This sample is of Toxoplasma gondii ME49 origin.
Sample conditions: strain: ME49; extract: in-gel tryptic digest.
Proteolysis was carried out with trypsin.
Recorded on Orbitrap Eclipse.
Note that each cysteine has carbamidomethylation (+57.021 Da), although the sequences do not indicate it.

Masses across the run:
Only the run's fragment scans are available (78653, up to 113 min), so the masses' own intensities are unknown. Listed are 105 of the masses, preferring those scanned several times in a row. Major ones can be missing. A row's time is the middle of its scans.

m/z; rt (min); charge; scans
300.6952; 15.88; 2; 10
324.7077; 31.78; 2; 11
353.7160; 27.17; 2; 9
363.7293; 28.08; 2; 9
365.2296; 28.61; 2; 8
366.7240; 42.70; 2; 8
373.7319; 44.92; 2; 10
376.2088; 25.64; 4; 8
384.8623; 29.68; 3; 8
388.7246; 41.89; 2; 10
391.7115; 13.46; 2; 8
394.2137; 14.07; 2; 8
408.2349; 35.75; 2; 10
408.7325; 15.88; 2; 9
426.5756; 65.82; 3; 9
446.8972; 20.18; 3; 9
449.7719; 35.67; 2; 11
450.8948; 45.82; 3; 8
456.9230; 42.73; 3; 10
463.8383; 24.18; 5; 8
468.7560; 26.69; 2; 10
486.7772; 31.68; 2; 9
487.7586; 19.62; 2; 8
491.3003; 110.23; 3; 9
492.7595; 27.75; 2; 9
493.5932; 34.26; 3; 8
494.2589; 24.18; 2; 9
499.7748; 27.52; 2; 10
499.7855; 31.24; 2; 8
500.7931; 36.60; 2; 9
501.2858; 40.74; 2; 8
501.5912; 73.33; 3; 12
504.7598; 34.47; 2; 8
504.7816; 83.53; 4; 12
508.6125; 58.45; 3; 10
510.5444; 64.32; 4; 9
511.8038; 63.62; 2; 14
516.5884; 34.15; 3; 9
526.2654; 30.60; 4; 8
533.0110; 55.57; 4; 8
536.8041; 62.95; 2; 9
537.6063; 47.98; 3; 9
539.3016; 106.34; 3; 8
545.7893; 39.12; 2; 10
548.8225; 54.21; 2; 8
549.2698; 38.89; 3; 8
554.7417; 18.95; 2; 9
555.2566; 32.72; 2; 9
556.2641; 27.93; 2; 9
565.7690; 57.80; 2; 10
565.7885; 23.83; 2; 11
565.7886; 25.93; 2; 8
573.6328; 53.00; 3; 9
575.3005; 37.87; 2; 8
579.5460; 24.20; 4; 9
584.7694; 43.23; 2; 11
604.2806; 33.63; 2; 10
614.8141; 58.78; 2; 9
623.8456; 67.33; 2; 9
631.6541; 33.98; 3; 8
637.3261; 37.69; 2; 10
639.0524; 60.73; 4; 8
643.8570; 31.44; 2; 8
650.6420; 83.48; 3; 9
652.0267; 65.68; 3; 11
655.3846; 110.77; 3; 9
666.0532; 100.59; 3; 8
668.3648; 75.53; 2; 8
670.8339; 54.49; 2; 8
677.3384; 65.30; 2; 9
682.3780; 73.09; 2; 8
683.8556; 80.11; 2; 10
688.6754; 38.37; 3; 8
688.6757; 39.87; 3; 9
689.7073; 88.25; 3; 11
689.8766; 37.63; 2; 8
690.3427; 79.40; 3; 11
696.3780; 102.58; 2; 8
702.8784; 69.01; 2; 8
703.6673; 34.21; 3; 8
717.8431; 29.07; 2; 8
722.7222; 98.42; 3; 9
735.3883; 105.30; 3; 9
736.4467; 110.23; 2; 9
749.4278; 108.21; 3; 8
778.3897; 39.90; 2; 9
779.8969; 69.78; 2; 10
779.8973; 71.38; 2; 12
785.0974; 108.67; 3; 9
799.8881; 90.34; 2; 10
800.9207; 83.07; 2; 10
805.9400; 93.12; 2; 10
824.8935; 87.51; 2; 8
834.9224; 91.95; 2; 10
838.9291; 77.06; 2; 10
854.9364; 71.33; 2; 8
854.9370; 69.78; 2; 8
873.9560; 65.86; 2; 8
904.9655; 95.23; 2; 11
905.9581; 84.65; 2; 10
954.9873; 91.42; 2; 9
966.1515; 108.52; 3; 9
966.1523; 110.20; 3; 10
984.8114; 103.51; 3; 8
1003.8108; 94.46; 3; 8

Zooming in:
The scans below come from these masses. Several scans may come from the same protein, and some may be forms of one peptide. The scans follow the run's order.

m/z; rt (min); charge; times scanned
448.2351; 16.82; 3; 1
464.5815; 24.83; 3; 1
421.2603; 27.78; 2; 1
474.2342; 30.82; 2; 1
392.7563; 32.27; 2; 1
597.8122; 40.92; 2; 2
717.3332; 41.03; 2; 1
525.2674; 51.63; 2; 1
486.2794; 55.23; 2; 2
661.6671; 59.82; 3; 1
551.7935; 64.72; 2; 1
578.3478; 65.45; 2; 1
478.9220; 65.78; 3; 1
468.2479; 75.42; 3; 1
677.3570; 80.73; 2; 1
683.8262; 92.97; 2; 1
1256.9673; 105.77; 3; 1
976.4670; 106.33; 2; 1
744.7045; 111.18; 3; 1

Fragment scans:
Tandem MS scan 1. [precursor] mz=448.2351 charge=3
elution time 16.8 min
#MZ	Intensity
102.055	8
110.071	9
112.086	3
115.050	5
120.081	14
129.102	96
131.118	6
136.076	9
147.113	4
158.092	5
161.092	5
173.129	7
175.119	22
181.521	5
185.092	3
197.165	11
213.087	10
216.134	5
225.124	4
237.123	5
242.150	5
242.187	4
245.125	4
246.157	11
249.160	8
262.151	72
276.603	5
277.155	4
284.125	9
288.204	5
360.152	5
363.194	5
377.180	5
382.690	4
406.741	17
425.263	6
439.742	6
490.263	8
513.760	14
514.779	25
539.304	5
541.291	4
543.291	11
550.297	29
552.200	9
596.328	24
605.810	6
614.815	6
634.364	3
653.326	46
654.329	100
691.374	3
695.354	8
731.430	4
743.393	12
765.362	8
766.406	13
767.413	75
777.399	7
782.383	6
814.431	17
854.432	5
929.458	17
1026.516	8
Potential peptides:
#1 TSKPDAFGNHLR [99%]
Identified fragments: 110.07: imm(H); 112.09: imm(R-NH3); 120.08: imm(F); 158.09: y1-NH3; 161.09: a2; 175.12: y1; 288.20: y2; 425.26: y3; 513.76: y9++; 539.30: y4; 596.33: y5; 743.39: y6; 814.43: y7; 929.46: y8; 1026.52: y9

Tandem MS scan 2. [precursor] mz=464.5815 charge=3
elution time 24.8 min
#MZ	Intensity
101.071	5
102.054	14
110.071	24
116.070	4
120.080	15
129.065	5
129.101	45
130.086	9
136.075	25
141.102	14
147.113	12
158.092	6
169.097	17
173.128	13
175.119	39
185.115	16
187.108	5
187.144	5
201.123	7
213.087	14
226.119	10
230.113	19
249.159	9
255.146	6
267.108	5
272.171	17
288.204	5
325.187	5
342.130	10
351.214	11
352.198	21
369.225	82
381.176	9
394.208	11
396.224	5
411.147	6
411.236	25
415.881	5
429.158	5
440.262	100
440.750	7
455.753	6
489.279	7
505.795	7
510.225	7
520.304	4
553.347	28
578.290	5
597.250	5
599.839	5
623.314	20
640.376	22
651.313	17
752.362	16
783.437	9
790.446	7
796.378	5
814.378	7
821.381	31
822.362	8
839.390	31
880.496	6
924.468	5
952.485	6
Potential peptides:
#1 KNPAPDESLAPPR [99%]
Identified fragments: 102.05: imm(E); 141.10: int PA-CO; 158.09: y1-NH3; 169.10: int PA; 173.13: int SL-CO; 175.12: y1; 185.12: y3++; 201.12: int SL; 213.09: int PD; 226.12: b2-NH3; 255.15: y2-NH3; 272.17: y2; 342.13: int PDE; 351.21: y3-H2O; 352.20: y3-NH3; 369.23: y3; 381.18: int PAPD; 394.21: b4-NH3; 411.24: b4; 440.26: y4; 553.35: y5; 597.25: int PAPDES; 623.31: b6; 640.38: y6; 752.36: b7; 821.38: b8-H2O; 822.36: b8-NH3; 839.39: b8

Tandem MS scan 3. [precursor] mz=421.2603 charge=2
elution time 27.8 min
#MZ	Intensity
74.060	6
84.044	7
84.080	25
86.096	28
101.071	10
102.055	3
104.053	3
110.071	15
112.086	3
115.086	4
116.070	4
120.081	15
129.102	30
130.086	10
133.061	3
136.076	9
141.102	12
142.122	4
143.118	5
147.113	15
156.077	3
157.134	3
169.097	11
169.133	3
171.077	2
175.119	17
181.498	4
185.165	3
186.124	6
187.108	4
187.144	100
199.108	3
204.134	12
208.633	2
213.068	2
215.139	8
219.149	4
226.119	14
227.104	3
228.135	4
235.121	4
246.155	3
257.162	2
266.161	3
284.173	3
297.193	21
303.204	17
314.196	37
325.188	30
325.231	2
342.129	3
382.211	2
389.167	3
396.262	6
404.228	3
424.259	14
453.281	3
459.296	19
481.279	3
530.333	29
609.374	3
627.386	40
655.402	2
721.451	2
Potential peptides:
#1 TLPAGVVGK [99%]
Identified fragments: 74.06: a1; 84.08: imm(K-NH3); 86.10: imm(L/I); 129.10: y1-H2O; 130.09: y1-NH3; 141.10: int PA-CO; 147.11: y1; 169.10: int PA; 186.12: y2-H2O; 187.11: y2-NH3; 187.14: a2; 204.13: y2; 215.14: b2; 226.12: int PAG; 228.14: int AGV; 303.20: y3; 314.20: y7++; 325.19: int PAGV; 424.26: int PAGVV; 459.30: y5; 481.28: int PAGVVG; 530.33: y6; 627.39: y7

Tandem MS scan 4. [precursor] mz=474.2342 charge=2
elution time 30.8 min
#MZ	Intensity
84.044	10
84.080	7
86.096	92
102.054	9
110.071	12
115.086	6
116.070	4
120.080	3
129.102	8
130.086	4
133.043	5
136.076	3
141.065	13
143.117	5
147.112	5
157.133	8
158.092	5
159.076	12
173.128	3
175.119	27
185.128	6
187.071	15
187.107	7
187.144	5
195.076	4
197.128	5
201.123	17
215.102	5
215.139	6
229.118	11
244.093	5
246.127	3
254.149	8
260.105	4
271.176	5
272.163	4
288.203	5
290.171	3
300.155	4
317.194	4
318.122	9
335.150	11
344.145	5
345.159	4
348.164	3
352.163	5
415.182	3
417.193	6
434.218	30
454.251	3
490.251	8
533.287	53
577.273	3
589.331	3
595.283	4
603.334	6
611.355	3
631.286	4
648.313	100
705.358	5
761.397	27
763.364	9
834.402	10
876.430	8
Potential peptides:
#1 ADIDVVCR [99%]
Identified fragments: 86.10: imm(L/I); 133.04: imm(C(cam)); 158.09: y1-NH3; 159.08: a2; 175.12: y1; 187.07: b2; 187.11: int DV-CO; 201.12: int DI-CO; 215.10: int DV; 229.12: int DI; 260.11: int VC; 272.16: a3; 300.16: b3; 318.12: y2-NH3; 335.15: y2; 344.15: int DID; 415.18: b4; 417.19: y3-NH3; 434.22: y3; 533.29: y4; 631.29: y5-NH3; 648.31: y5; 761.40: y6; 876.43: y7

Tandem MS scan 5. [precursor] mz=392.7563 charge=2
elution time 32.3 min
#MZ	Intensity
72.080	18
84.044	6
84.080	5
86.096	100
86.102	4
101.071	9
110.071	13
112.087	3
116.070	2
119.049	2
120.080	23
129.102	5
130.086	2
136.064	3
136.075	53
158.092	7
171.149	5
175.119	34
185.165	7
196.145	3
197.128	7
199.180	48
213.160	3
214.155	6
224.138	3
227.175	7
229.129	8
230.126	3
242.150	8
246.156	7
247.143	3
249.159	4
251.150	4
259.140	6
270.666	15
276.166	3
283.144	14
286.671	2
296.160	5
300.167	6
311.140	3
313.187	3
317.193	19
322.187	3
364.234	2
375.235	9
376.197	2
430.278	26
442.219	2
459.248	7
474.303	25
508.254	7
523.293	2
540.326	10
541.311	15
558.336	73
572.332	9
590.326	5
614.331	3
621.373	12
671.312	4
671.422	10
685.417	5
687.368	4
Potential peptides:
#1 LLQAALR [65%]
Identified fragments: 84.04: imm(Q-NH3); 86.10: imm(L/I); 101.07: imm(Q); 112.09: imm(R-NH3); 158.09: y1-NH3; 175.12: y1; 199.18: a2; 214.16: int LQ-CO; 227.18: b2; 242.15: int LQ; 313.19: int LQA; 430.28: y4; 541.31: y5-NH3; 558.34: y5; 671.42: y6

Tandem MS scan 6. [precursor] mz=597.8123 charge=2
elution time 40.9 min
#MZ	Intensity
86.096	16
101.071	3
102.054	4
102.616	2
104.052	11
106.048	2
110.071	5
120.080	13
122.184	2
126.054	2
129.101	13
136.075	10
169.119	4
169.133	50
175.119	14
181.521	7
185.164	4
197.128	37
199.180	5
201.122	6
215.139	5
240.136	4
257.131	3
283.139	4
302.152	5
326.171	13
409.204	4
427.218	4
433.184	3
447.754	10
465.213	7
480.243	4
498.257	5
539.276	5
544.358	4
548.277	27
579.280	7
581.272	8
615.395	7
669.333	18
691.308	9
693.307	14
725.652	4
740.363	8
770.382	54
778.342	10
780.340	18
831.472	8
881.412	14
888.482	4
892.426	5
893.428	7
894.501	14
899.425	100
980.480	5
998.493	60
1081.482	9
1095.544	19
Potential peptides:
#1 VPVETAPYYR [99%]
Identified fragments: 102.05: imm(E); 136.08: imm(Y); 169.13: a2; 175.12: y1; 197.13: b2; 326.17: int PVE; 427.22: int PVET; 498.26: int PVETA; 539.28: y9-H2O++; 548.28: y9++; 581.27: y4-NH3; 669.33: y5; 770.38: y6; 881.41: y7-H2O; 899.43: y7; 980.48: y8-H2O; 998.49: y8; 1095.54: y9

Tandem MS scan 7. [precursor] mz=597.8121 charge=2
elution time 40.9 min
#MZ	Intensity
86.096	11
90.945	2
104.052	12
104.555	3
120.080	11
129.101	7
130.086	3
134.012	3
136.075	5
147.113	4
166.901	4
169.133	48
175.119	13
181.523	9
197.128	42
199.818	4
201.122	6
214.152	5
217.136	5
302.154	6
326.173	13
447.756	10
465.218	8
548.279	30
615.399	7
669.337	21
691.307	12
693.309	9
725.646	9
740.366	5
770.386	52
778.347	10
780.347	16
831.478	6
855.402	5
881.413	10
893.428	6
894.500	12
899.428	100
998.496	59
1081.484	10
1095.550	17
Same precursor as scan 6 and at about the same time. Recurring here: scan 6's b2, y1, y5, y6, y7, y8, y9 and y9++.
Potential peptides:
#1 VPVETAPYYR [99%]
Identified fragments: 136.08: imm(Y); 169.13: a2; 175.12: y1; 197.13: b2; 326.17: int PVE; 548.28: y9++; 669.34: y5; 770.39: y6; 881.41: y7-H2O; 899.43: y7; 998.50: y8; 1095.55: y9

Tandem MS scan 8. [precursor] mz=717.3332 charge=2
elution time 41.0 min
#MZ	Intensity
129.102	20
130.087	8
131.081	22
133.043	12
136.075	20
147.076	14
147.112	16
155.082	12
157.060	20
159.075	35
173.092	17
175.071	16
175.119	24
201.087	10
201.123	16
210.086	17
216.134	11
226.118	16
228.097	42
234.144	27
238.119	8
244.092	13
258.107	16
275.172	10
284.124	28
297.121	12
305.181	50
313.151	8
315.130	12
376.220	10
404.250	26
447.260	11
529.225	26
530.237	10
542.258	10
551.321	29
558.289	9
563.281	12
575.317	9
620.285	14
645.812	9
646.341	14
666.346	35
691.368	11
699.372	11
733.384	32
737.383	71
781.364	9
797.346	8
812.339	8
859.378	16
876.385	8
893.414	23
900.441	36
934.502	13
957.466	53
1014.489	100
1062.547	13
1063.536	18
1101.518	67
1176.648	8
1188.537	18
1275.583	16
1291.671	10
Potential peptides:
#1 ASSSSGGYADFVASK [99%]
Identified fragments: 129.10: y1-H2O; 130.09: y1-NH3; 131.08: a2; 136.08: imm(Y); 147.08: int SS-CO; 147.11: y1; 157.06: int SS-H2O; 159.08: b2; 175.07: int SS; 216.13: y2-H2O; 228.10: b3-H2O; 234.14: y2; 305.18: y3; 315.13: b4-H2O; 404.25: y4; 542.26: y11-H2O++; 551.32: y5; 666.35: y6; 737.38: y7; 900.44: y8; 957.47: y9; 1014.49: y10; 1101.52: y11; 1275.58: y13
Probable co-eluting peptide: AADLEELKSEATR (2+), giving 175.12: y1; 258.11: b3; 563.28: y5; 691.37: y6; 1062.55: y9

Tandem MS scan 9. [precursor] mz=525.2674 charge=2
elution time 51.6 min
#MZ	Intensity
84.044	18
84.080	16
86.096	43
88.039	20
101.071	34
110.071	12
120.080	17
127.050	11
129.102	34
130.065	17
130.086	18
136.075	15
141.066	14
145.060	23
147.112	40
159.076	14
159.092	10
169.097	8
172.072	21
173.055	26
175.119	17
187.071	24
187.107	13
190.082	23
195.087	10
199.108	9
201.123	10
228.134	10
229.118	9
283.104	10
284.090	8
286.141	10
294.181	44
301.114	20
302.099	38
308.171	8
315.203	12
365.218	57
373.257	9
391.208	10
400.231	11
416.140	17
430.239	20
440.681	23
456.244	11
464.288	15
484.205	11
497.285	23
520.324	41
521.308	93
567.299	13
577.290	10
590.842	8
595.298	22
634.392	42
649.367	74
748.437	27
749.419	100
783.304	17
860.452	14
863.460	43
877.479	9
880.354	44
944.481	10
Potential peptides:
#1 ADDVEFVVR [99%]
Identified fragments: 84.04: imm(E-H2O); 88.04: imm(D); 120.08: imm(F); 159.08: a2; 175.12: y1; 187.07: b2; 284.09: b3-H2O; 302.10: b3; 373.26: y3; 520.32: y4; 649.37: y5; 748.44: y6; 863.46: y7

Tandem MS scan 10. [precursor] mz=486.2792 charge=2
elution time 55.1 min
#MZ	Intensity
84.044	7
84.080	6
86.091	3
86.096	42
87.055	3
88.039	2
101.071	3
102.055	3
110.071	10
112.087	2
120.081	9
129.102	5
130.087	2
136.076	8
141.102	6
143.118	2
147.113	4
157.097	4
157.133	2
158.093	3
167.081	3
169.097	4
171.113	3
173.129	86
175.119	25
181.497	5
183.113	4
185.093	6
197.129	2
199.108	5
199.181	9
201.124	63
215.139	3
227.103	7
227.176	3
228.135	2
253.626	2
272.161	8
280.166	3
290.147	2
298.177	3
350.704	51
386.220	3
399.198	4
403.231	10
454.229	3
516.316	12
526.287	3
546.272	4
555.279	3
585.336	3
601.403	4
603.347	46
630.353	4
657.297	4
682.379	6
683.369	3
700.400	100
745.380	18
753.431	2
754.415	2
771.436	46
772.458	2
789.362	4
Potential peptides:
#1 ISAPSLDLR [98%]
Identified fragments: 86.10: imm(L/I); 88.04: imm(D); 112.09: imm(R-NH3); 141.10: int AP-CO; 157.10: int PS-CO; 158.09: y1-NH3; 167.08: int PS-H2O; 169.10: int AP; 173.13: a2; 175.12: y1; 183.11: b2-H2O; 185.09: int PS; 201.12: b2; 272.16: b3; 280.17: int PSL-H2O; 298.18: int PSL; 350.70: y6++; 386.22: y7++; 403.23: y3; 516.32: y4; 526.29: int PSLDL; 585.34: y5-H2O; 603.35: y5; 683.37: y6-NH3; 700.40: y6; 753.43: y7-H2O; 754.42: y7-NH3; 771.44: y7

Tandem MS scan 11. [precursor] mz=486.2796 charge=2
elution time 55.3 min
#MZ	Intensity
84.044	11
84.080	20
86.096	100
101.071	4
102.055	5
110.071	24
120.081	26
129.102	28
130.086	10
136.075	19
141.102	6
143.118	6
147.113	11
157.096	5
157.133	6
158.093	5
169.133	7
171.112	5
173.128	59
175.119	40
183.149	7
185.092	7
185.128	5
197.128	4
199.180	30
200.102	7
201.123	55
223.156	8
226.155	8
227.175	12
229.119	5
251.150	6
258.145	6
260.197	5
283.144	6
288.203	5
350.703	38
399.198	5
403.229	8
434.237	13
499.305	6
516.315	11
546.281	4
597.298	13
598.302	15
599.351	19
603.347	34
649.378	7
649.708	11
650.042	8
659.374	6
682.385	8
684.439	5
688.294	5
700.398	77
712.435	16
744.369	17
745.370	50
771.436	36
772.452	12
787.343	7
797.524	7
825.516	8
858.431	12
The same precursor as scan 10 and at about the same time. Shared peaks include that scan's b2, y1, y3, y4, y5, y6, y6++ and y7.
Potential peptides:
#1 ISAPSLDLR [99%]
Identified fragments: 86.10: imm(L/I); 157.10: int PS-CO; 158.09: y1-NH3; 173.13: a2; 175.12: y1; 185.09: int PS; 201.12: b2; 229.12: int LD; 288.20: y2; 350.70: y6++; 403.23: y3; 516.32: y4; 603.35: y5; 682.39: y6-H2O; 700.40: y6; 771.44: y7

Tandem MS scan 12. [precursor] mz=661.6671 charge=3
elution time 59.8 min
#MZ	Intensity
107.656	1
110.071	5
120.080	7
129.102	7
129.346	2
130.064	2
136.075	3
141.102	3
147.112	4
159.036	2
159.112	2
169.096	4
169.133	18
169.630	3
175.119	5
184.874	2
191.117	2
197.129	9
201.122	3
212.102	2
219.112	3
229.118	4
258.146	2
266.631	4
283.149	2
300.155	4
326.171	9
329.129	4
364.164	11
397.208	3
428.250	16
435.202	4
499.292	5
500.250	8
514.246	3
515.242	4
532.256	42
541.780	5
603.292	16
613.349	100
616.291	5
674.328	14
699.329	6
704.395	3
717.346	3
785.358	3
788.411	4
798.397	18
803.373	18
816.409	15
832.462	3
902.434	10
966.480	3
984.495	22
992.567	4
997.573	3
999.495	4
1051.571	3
Potential peptides:
#1 MVFHTTVPAPVEAAPACGK [99%]
Identified fragments: 110.07: imm(H); 120.08: imm(F); 129.10: y1-H2O; 141.10: int PA-CO; 147.11: y1; 169.10: int PA; 169.13: int VP-CO; 197.13: int VP; 201.12: int TV; 229.12: int VE; 266.63: y5++; 300.16: int VEA; 326.17: int PVE; 329.13: int PAC; 364.16: y3; 397.21: int APVE; 435.20: y4; 500.25: y10++; 515.24: b4; 532.26: y5; 603.29: y6; 616.29: b5; 674.33: y7; 699.33: b6-H2O; 717.35: b6; 785.36: y8-H2O; 788.41: a7; 798.40: b7-H2O; 803.37: y8; 816.41: b7; 902.43: y9; 966.48: b9-H2O; 984.50: b9; 999.50: y10

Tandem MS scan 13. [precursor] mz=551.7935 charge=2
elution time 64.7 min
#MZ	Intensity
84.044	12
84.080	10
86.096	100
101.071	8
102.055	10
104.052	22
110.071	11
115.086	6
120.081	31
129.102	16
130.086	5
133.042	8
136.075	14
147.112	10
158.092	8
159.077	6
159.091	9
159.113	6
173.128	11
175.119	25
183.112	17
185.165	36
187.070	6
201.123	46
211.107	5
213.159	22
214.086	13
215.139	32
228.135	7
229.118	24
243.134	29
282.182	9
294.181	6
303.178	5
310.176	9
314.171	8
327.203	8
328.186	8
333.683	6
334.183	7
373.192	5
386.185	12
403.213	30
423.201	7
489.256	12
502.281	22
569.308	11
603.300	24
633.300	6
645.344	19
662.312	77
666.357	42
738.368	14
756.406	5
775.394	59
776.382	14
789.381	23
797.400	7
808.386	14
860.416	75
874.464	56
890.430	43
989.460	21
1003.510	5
Potential peptides:
#1 EVVLCVPMR [99%]
Identified fragments: 84.04: imm(E-H2O); 86.10: imm(L/I); 102.06: a1; 104.05: imm(M); 133.04: imm(C(cam)); 158.09: y1-NH3; 175.12: y1; 201.12: a2; 211.11: b2-H2O; 229.12: b2; 243.13: y4-NH3++; 310.18: b3-H2O; 328.19: b3; 373.19: int VLC; 386.19: y3-NH3; 403.21: y3; 502.28: y4; 662.31: y5; 775.39: y6; 874.46: y7
Probable co-eluting peptide: VLNMGQVWR (2+), giving 213.16: b2; 327.20: b3; 645.34: y5; 776.38: y6; 890.43: y7; 1003.51: y8

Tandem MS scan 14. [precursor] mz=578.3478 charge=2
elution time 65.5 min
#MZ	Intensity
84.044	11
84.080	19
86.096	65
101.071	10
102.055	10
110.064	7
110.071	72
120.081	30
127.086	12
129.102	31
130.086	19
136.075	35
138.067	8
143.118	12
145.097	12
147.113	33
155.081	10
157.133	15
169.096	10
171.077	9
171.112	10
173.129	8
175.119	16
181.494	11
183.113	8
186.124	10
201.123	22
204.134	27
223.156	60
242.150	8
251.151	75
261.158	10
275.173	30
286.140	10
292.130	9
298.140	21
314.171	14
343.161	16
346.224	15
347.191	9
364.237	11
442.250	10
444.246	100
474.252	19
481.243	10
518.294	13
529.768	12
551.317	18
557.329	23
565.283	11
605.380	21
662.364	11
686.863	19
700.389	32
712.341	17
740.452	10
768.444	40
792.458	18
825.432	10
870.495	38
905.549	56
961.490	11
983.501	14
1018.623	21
Potential peptides:
#1 HLLLQYLAGK [99%]
Identified fragments: 84.04: imm(Q-NH3); 84.08: imm(K-NH3); 86.10: imm(L/I); 101.07: imm(Q); 110.07: imm(H); 129.10: y1-H2O; 130.09: y1-NH3; 136.08: imm(Y); 147.11: y1; 186.12: y2-H2O; 204.13: y2; 223.16: a2; 242.15: int LQ; 251.15: b2; 275.17: y3; 292.13: int QY; 346.22: b3-H2O; 364.24: b3; 518.29: int LLQY; 551.32: y5; 605.38: b5; 768.44: b6; 792.46: y7; 905.55: y8; 1018.62: y9

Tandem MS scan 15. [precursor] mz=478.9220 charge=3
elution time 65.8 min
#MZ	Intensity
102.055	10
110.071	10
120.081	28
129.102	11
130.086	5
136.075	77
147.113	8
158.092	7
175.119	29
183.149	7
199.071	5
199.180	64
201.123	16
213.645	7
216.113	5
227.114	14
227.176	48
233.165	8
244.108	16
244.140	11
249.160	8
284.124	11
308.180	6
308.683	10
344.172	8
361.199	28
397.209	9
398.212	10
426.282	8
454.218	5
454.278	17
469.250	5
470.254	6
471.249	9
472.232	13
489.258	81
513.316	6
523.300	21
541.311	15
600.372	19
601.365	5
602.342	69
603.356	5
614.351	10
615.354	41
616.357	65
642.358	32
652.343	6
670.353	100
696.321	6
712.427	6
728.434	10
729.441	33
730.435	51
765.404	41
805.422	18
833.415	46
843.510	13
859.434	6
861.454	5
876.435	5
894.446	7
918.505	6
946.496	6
Potential peptides:
#1 SRPLSEYLQWR [99%]
Identified fragments: 102.06: imm(E); 136.08: imm(Y); 158.09: y1-NH3; 175.12: y1; 201.12: int LS; 227.11: b2-NH3; 244.14: b2; 344.17: y2-NH3; 361.20: y2; 426.28: a4; 454.28: b4; 471.25: y3-H2O; 472.23: y3-NH3; 489.26: y3; 513.32: a5; 523.30: b5-H2O; 541.31: b5; 602.34: y4; 642.36: a6; 652.34: b6-H2O; 670.35: b6; 765.40: y5; 805.42: a7; 833.42: b7; 876.44: y6-H2O; 894.45: y6; 918.51: a8; 946.50: b8

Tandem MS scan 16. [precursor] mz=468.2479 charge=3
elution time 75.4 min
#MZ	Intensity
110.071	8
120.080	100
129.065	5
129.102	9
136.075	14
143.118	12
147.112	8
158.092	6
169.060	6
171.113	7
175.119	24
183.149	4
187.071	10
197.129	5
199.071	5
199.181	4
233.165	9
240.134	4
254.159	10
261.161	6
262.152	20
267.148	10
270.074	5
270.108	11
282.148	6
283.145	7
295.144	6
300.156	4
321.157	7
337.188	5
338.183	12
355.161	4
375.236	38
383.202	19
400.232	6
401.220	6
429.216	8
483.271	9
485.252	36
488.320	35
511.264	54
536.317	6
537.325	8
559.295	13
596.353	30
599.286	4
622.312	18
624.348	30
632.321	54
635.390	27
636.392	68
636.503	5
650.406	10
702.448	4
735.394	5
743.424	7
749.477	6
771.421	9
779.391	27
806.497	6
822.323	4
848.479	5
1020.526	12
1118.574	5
Potential peptides:
#1 RPEQIFFFYR [99%]
Identified fragments: 120.08: imm(F); 136.08: imm(Y); 158.09: y1-NH3; 175.12: y1; 233.17: int IF-CO; 254.16: b2; 261.16: int IF; 267.15: int FF-CO; 295.14: int FF; 321.16: y2-NH3; 338.18: y2; 355.16: int PEQ; 383.20: b3; 483.27: a4; 485.25: y3; 511.26: b4; 596.35: a5; 624.35: b5; 632.32: y4; 743.42: a6; 771.42: b6; 779.39: y5; 1020.53: y7
Probable co-eluting peptide: EGIFLLSR (2+), giving 187.07: b2; 262.15: y2; 300.16: b3; 375.24: y3; 488.32: y4; 635.39: y5

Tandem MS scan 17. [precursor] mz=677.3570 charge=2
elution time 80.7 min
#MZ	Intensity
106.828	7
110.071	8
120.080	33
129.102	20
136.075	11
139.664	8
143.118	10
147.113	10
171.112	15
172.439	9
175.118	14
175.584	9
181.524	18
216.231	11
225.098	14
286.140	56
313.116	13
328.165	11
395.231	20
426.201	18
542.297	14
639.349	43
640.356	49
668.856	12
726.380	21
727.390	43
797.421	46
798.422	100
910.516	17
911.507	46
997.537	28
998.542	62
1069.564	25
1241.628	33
Potential peptides:
#1 LGDASIASPFTFK [99%]
Identified fragments: 120.08: imm(F); 129.10: y1-H2O; 143.12: a2; 147.11: y1; 171.11: b2; 286.14: b3; 395.23: y3; 426.20: b5-H2O; 542.30: y4; 639.35: y5; 726.38: y6; 797.42: y7; 910.52: y8; 997.54: y9

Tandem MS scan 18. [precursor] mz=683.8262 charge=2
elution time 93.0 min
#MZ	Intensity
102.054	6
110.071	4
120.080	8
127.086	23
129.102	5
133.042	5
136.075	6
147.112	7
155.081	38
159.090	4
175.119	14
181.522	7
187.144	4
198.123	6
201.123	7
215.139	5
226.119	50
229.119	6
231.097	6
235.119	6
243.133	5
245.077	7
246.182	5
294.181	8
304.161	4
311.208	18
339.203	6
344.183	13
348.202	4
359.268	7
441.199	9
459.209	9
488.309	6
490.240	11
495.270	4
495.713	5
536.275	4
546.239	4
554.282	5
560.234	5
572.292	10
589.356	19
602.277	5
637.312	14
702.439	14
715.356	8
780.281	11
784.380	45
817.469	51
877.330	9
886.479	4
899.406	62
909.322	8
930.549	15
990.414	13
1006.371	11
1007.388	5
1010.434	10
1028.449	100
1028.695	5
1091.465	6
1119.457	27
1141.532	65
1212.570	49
Potential peptides:
#1 GPALEDFFWER [99%]
Identified fragments: 102.05: imm(E); 120.08: imm(F); 127.09: a2; 155.08: b2; 159.09: imm(W); 175.12: y1; 198.12: a3; 215.14: int LE-CO; 226.12: b3; 243.13: int LE; 245.08: int ED; 304.16: y2; 311.21: a4; 339.20: b4; 441.20: y6-H2O++; 490.24: y3; 637.31: y4; 784.38: y5; 899.41: y6; 1010.43: y7-H2O; 1028.45: y7; 1141.53: y8; 1212.57: y9

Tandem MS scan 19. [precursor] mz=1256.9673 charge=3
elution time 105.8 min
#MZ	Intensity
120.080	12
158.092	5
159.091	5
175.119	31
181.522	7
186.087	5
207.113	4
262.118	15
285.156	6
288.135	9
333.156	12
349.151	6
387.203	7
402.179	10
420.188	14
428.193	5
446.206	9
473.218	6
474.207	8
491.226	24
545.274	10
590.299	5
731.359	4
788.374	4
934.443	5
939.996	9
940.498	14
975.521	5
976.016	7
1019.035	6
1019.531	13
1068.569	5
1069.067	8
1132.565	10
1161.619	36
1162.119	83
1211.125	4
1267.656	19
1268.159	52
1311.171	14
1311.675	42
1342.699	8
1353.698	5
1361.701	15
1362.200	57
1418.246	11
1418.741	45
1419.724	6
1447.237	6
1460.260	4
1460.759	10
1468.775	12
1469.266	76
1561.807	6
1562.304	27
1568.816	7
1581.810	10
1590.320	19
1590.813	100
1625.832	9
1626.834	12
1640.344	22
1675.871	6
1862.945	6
Potential peptides:
#1 ASFNAVGWTLTSPDSVVSAPRPWPLPTSSTLQQDR [99%]
Identified fragments: 120.08: imm(F); 158.09: y1-NH3; 159.09: imm(W); 175.12: y1; 285.16: int NAV; 288.14: b3-H2O; 333.16: int FNA; 349.15: int SFN; 402.18: b4-H2O; 420.19: b4; 473.22: b5-H2O; 474.21: b5-NH3; 491.23: b5; 590.30: b6; 934.44: b9; 940.00: y16++; 940.50: y16++ isotope; 975.52: y17++; 976.02: y17++ isotope; 1019.04: y18++; 1019.53: y18++ isotope; 1068.57: y19++; 1069.07: y19++ isotope; 1132.57: y10; 1161.62: y21++; 1162.12: y21++ isotope; 1267.66: y23++; 1268.16: y23++ isotope; 1311.17: y24++; 1311.68: y24++ isotope; 1342.70: y12; 1361.70: y25++; 1418.25: b27++; 1460.26: y27-NH3++; 1460.76: y27-NH3++ isotope; 1468.78: y27++; 1561.81: y28++; 1581.81: y29-NH3++; 1590.32: y29++; 1625.83: y14; 1626.83: y14 isotope

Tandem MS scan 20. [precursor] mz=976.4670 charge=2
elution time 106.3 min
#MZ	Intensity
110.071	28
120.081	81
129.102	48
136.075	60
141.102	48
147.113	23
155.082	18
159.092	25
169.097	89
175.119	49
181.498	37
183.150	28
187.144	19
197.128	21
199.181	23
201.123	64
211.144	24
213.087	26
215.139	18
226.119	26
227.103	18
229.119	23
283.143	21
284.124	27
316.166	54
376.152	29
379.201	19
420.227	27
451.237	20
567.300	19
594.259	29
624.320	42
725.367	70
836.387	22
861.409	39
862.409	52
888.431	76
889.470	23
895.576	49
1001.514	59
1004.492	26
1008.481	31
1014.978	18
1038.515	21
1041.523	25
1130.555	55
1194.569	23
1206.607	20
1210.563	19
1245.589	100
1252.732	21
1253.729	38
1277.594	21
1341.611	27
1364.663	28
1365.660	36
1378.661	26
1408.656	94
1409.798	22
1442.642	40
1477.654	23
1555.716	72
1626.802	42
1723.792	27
Potential peptides:
#1 EVPAFYDELYTGFCLK [90%]
Identified fragments: 120.08: imm(F); 129.10: y1-H2O; 136.08: imm(Y); 141.10: int PA-CO; 147.11: y1; 169.10: int PA; 197.13: int VP; 201.12: a2; 229.12: b2; 316.17: int PAF; 379.20: b4-H2O; 420.23: y3; 567.30: y4; 594.26: int PAFYD; 624.32: y5; 725.37: y6; 862.41: y14++; 888.43: y7; 1001.51: y8; 1130.56: y9; 1245.59: y10; 1408.66: y11; 1555.72: y12; 1723.79: y14

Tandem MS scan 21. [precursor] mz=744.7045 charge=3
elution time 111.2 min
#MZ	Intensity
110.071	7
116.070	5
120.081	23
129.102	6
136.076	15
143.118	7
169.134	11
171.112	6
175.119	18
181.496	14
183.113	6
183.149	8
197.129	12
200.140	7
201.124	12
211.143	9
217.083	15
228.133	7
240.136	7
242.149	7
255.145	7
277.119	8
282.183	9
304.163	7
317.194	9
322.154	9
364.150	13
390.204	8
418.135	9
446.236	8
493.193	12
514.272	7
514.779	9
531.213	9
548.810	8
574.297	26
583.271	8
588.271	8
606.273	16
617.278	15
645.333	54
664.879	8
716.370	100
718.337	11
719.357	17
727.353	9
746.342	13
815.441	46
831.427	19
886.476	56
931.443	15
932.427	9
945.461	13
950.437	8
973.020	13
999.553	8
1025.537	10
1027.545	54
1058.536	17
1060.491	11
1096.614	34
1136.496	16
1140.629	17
Potential peptides:
#1 SEFELLCAADPLAVAAQEAAR [99%]
Identified fragments: 120.08: imm(F); 143.12: int AV-CO; 171.11: int AV; 175.12: y1; 183.15: int PL-CO; 211.14: int PL; 217.08: b2; 242.15: int AVA; 277.12: int EF; 282.18: int PLA; 317.19: y3; 364.15: b3; 390.20: int FEL; 446.24: y4; 493.19: b4; 548.81: y11++; 574.30: y5; 588.27: b5-H2O; 606.27: b5; 645.33: y6; 716.37: y7; 719.36: b6; 815.44: y8; 886.48: y9; 932.43: b8-H2O; 950.44: b8; 999.55: y10; 1096.61: y11; 1136.50: b10

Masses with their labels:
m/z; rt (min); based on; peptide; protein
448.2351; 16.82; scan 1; TSKPDAFGNHLR; P-type ATPase A domain-containing protein (S8F9H9)
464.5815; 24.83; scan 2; KNPAPDESLAPPR; P-type ATPase A domain-containing protein (S8F9H9)
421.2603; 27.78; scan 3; TLPAGVVGK; RFTS domain-containing protein (S8GFS8)
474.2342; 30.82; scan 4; ADIDVVCR; P-type ATPase A domain-containing protein (S8F9H9)
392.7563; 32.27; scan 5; LLQAALR (uncertain); RIC1 protein (S8ETU3), if the peptide is right
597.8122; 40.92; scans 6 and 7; VPVETAPYYR; RFTS domain-containing protein (S8GFS8)
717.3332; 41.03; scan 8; ASSSSGGYADFVASK; P-type ATPase A domain-containing protein (S8F9H9)
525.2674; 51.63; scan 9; ADDVEFVVR; RFTS domain-containing protein (S8GFS8)
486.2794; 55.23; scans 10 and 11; ISAPSLDLR; RIC1 protein (S8ETU3)
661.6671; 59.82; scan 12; MVFHTTVPAPVEAAPACGK; RFTS domain-containing protein (S8GFS8)
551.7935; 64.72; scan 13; EVVLCVPMR; RFTS domain-containing protein (S8GFS8)
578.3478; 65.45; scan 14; HLLLQYLAGK; RFTS domain-containing protein (S8GFS8)
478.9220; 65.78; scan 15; SRPLSEYLQWR; P-type ATPase A domain-containing protein (S8F9H9)
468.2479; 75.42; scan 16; RPEQIFFFYR; P-type ATPase A domain-containing protein (S8F9H9)
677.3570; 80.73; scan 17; LGDASIASPFTFK; P-type ATPase A domain-containing protein (S8F9H9)
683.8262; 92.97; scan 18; GPALEDFFWER; P-type ATPase A domain-containing protein (S8F9H9)
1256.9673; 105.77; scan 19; ASFNAVGWTLTSPDSVVSAPRPWPLPTSSTLQQDR; P-type ATPase A domain-containing protein (S8F9H9)
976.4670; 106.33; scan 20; EVPAFYDELYTGFCLK; P-type ATPase A domain-containing protein (S8F9H9)
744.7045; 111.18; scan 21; SEFELLCAADPLAVAAQEAAR; RFTS domain-containing protein (S8GFS8)

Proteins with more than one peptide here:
- Scans 1, 2, 4, 8, 15, 16, 17, 18, 19 and 20: 10 peptides of P-type ATPase A domain-containing protein (TGME49_318460, S8F9H9). These scans cover residues 222-231, 252-262, 727-761, 809-823, 835-850, 896-903, 977-988, 1009-1019, 1042-1054 and 1227-1239 of its 1484 residues.
- Scans 3, 6, 7, 9, 12, 13, 14 and 21: 7 peptides of RFTS domain-containing protein (TGME49_228120, S8GFS8). These scans cover residues 3562-3591, 3594-3603, 3617-3626, 3732-3749 and 3769-3787 of its 3945 residues.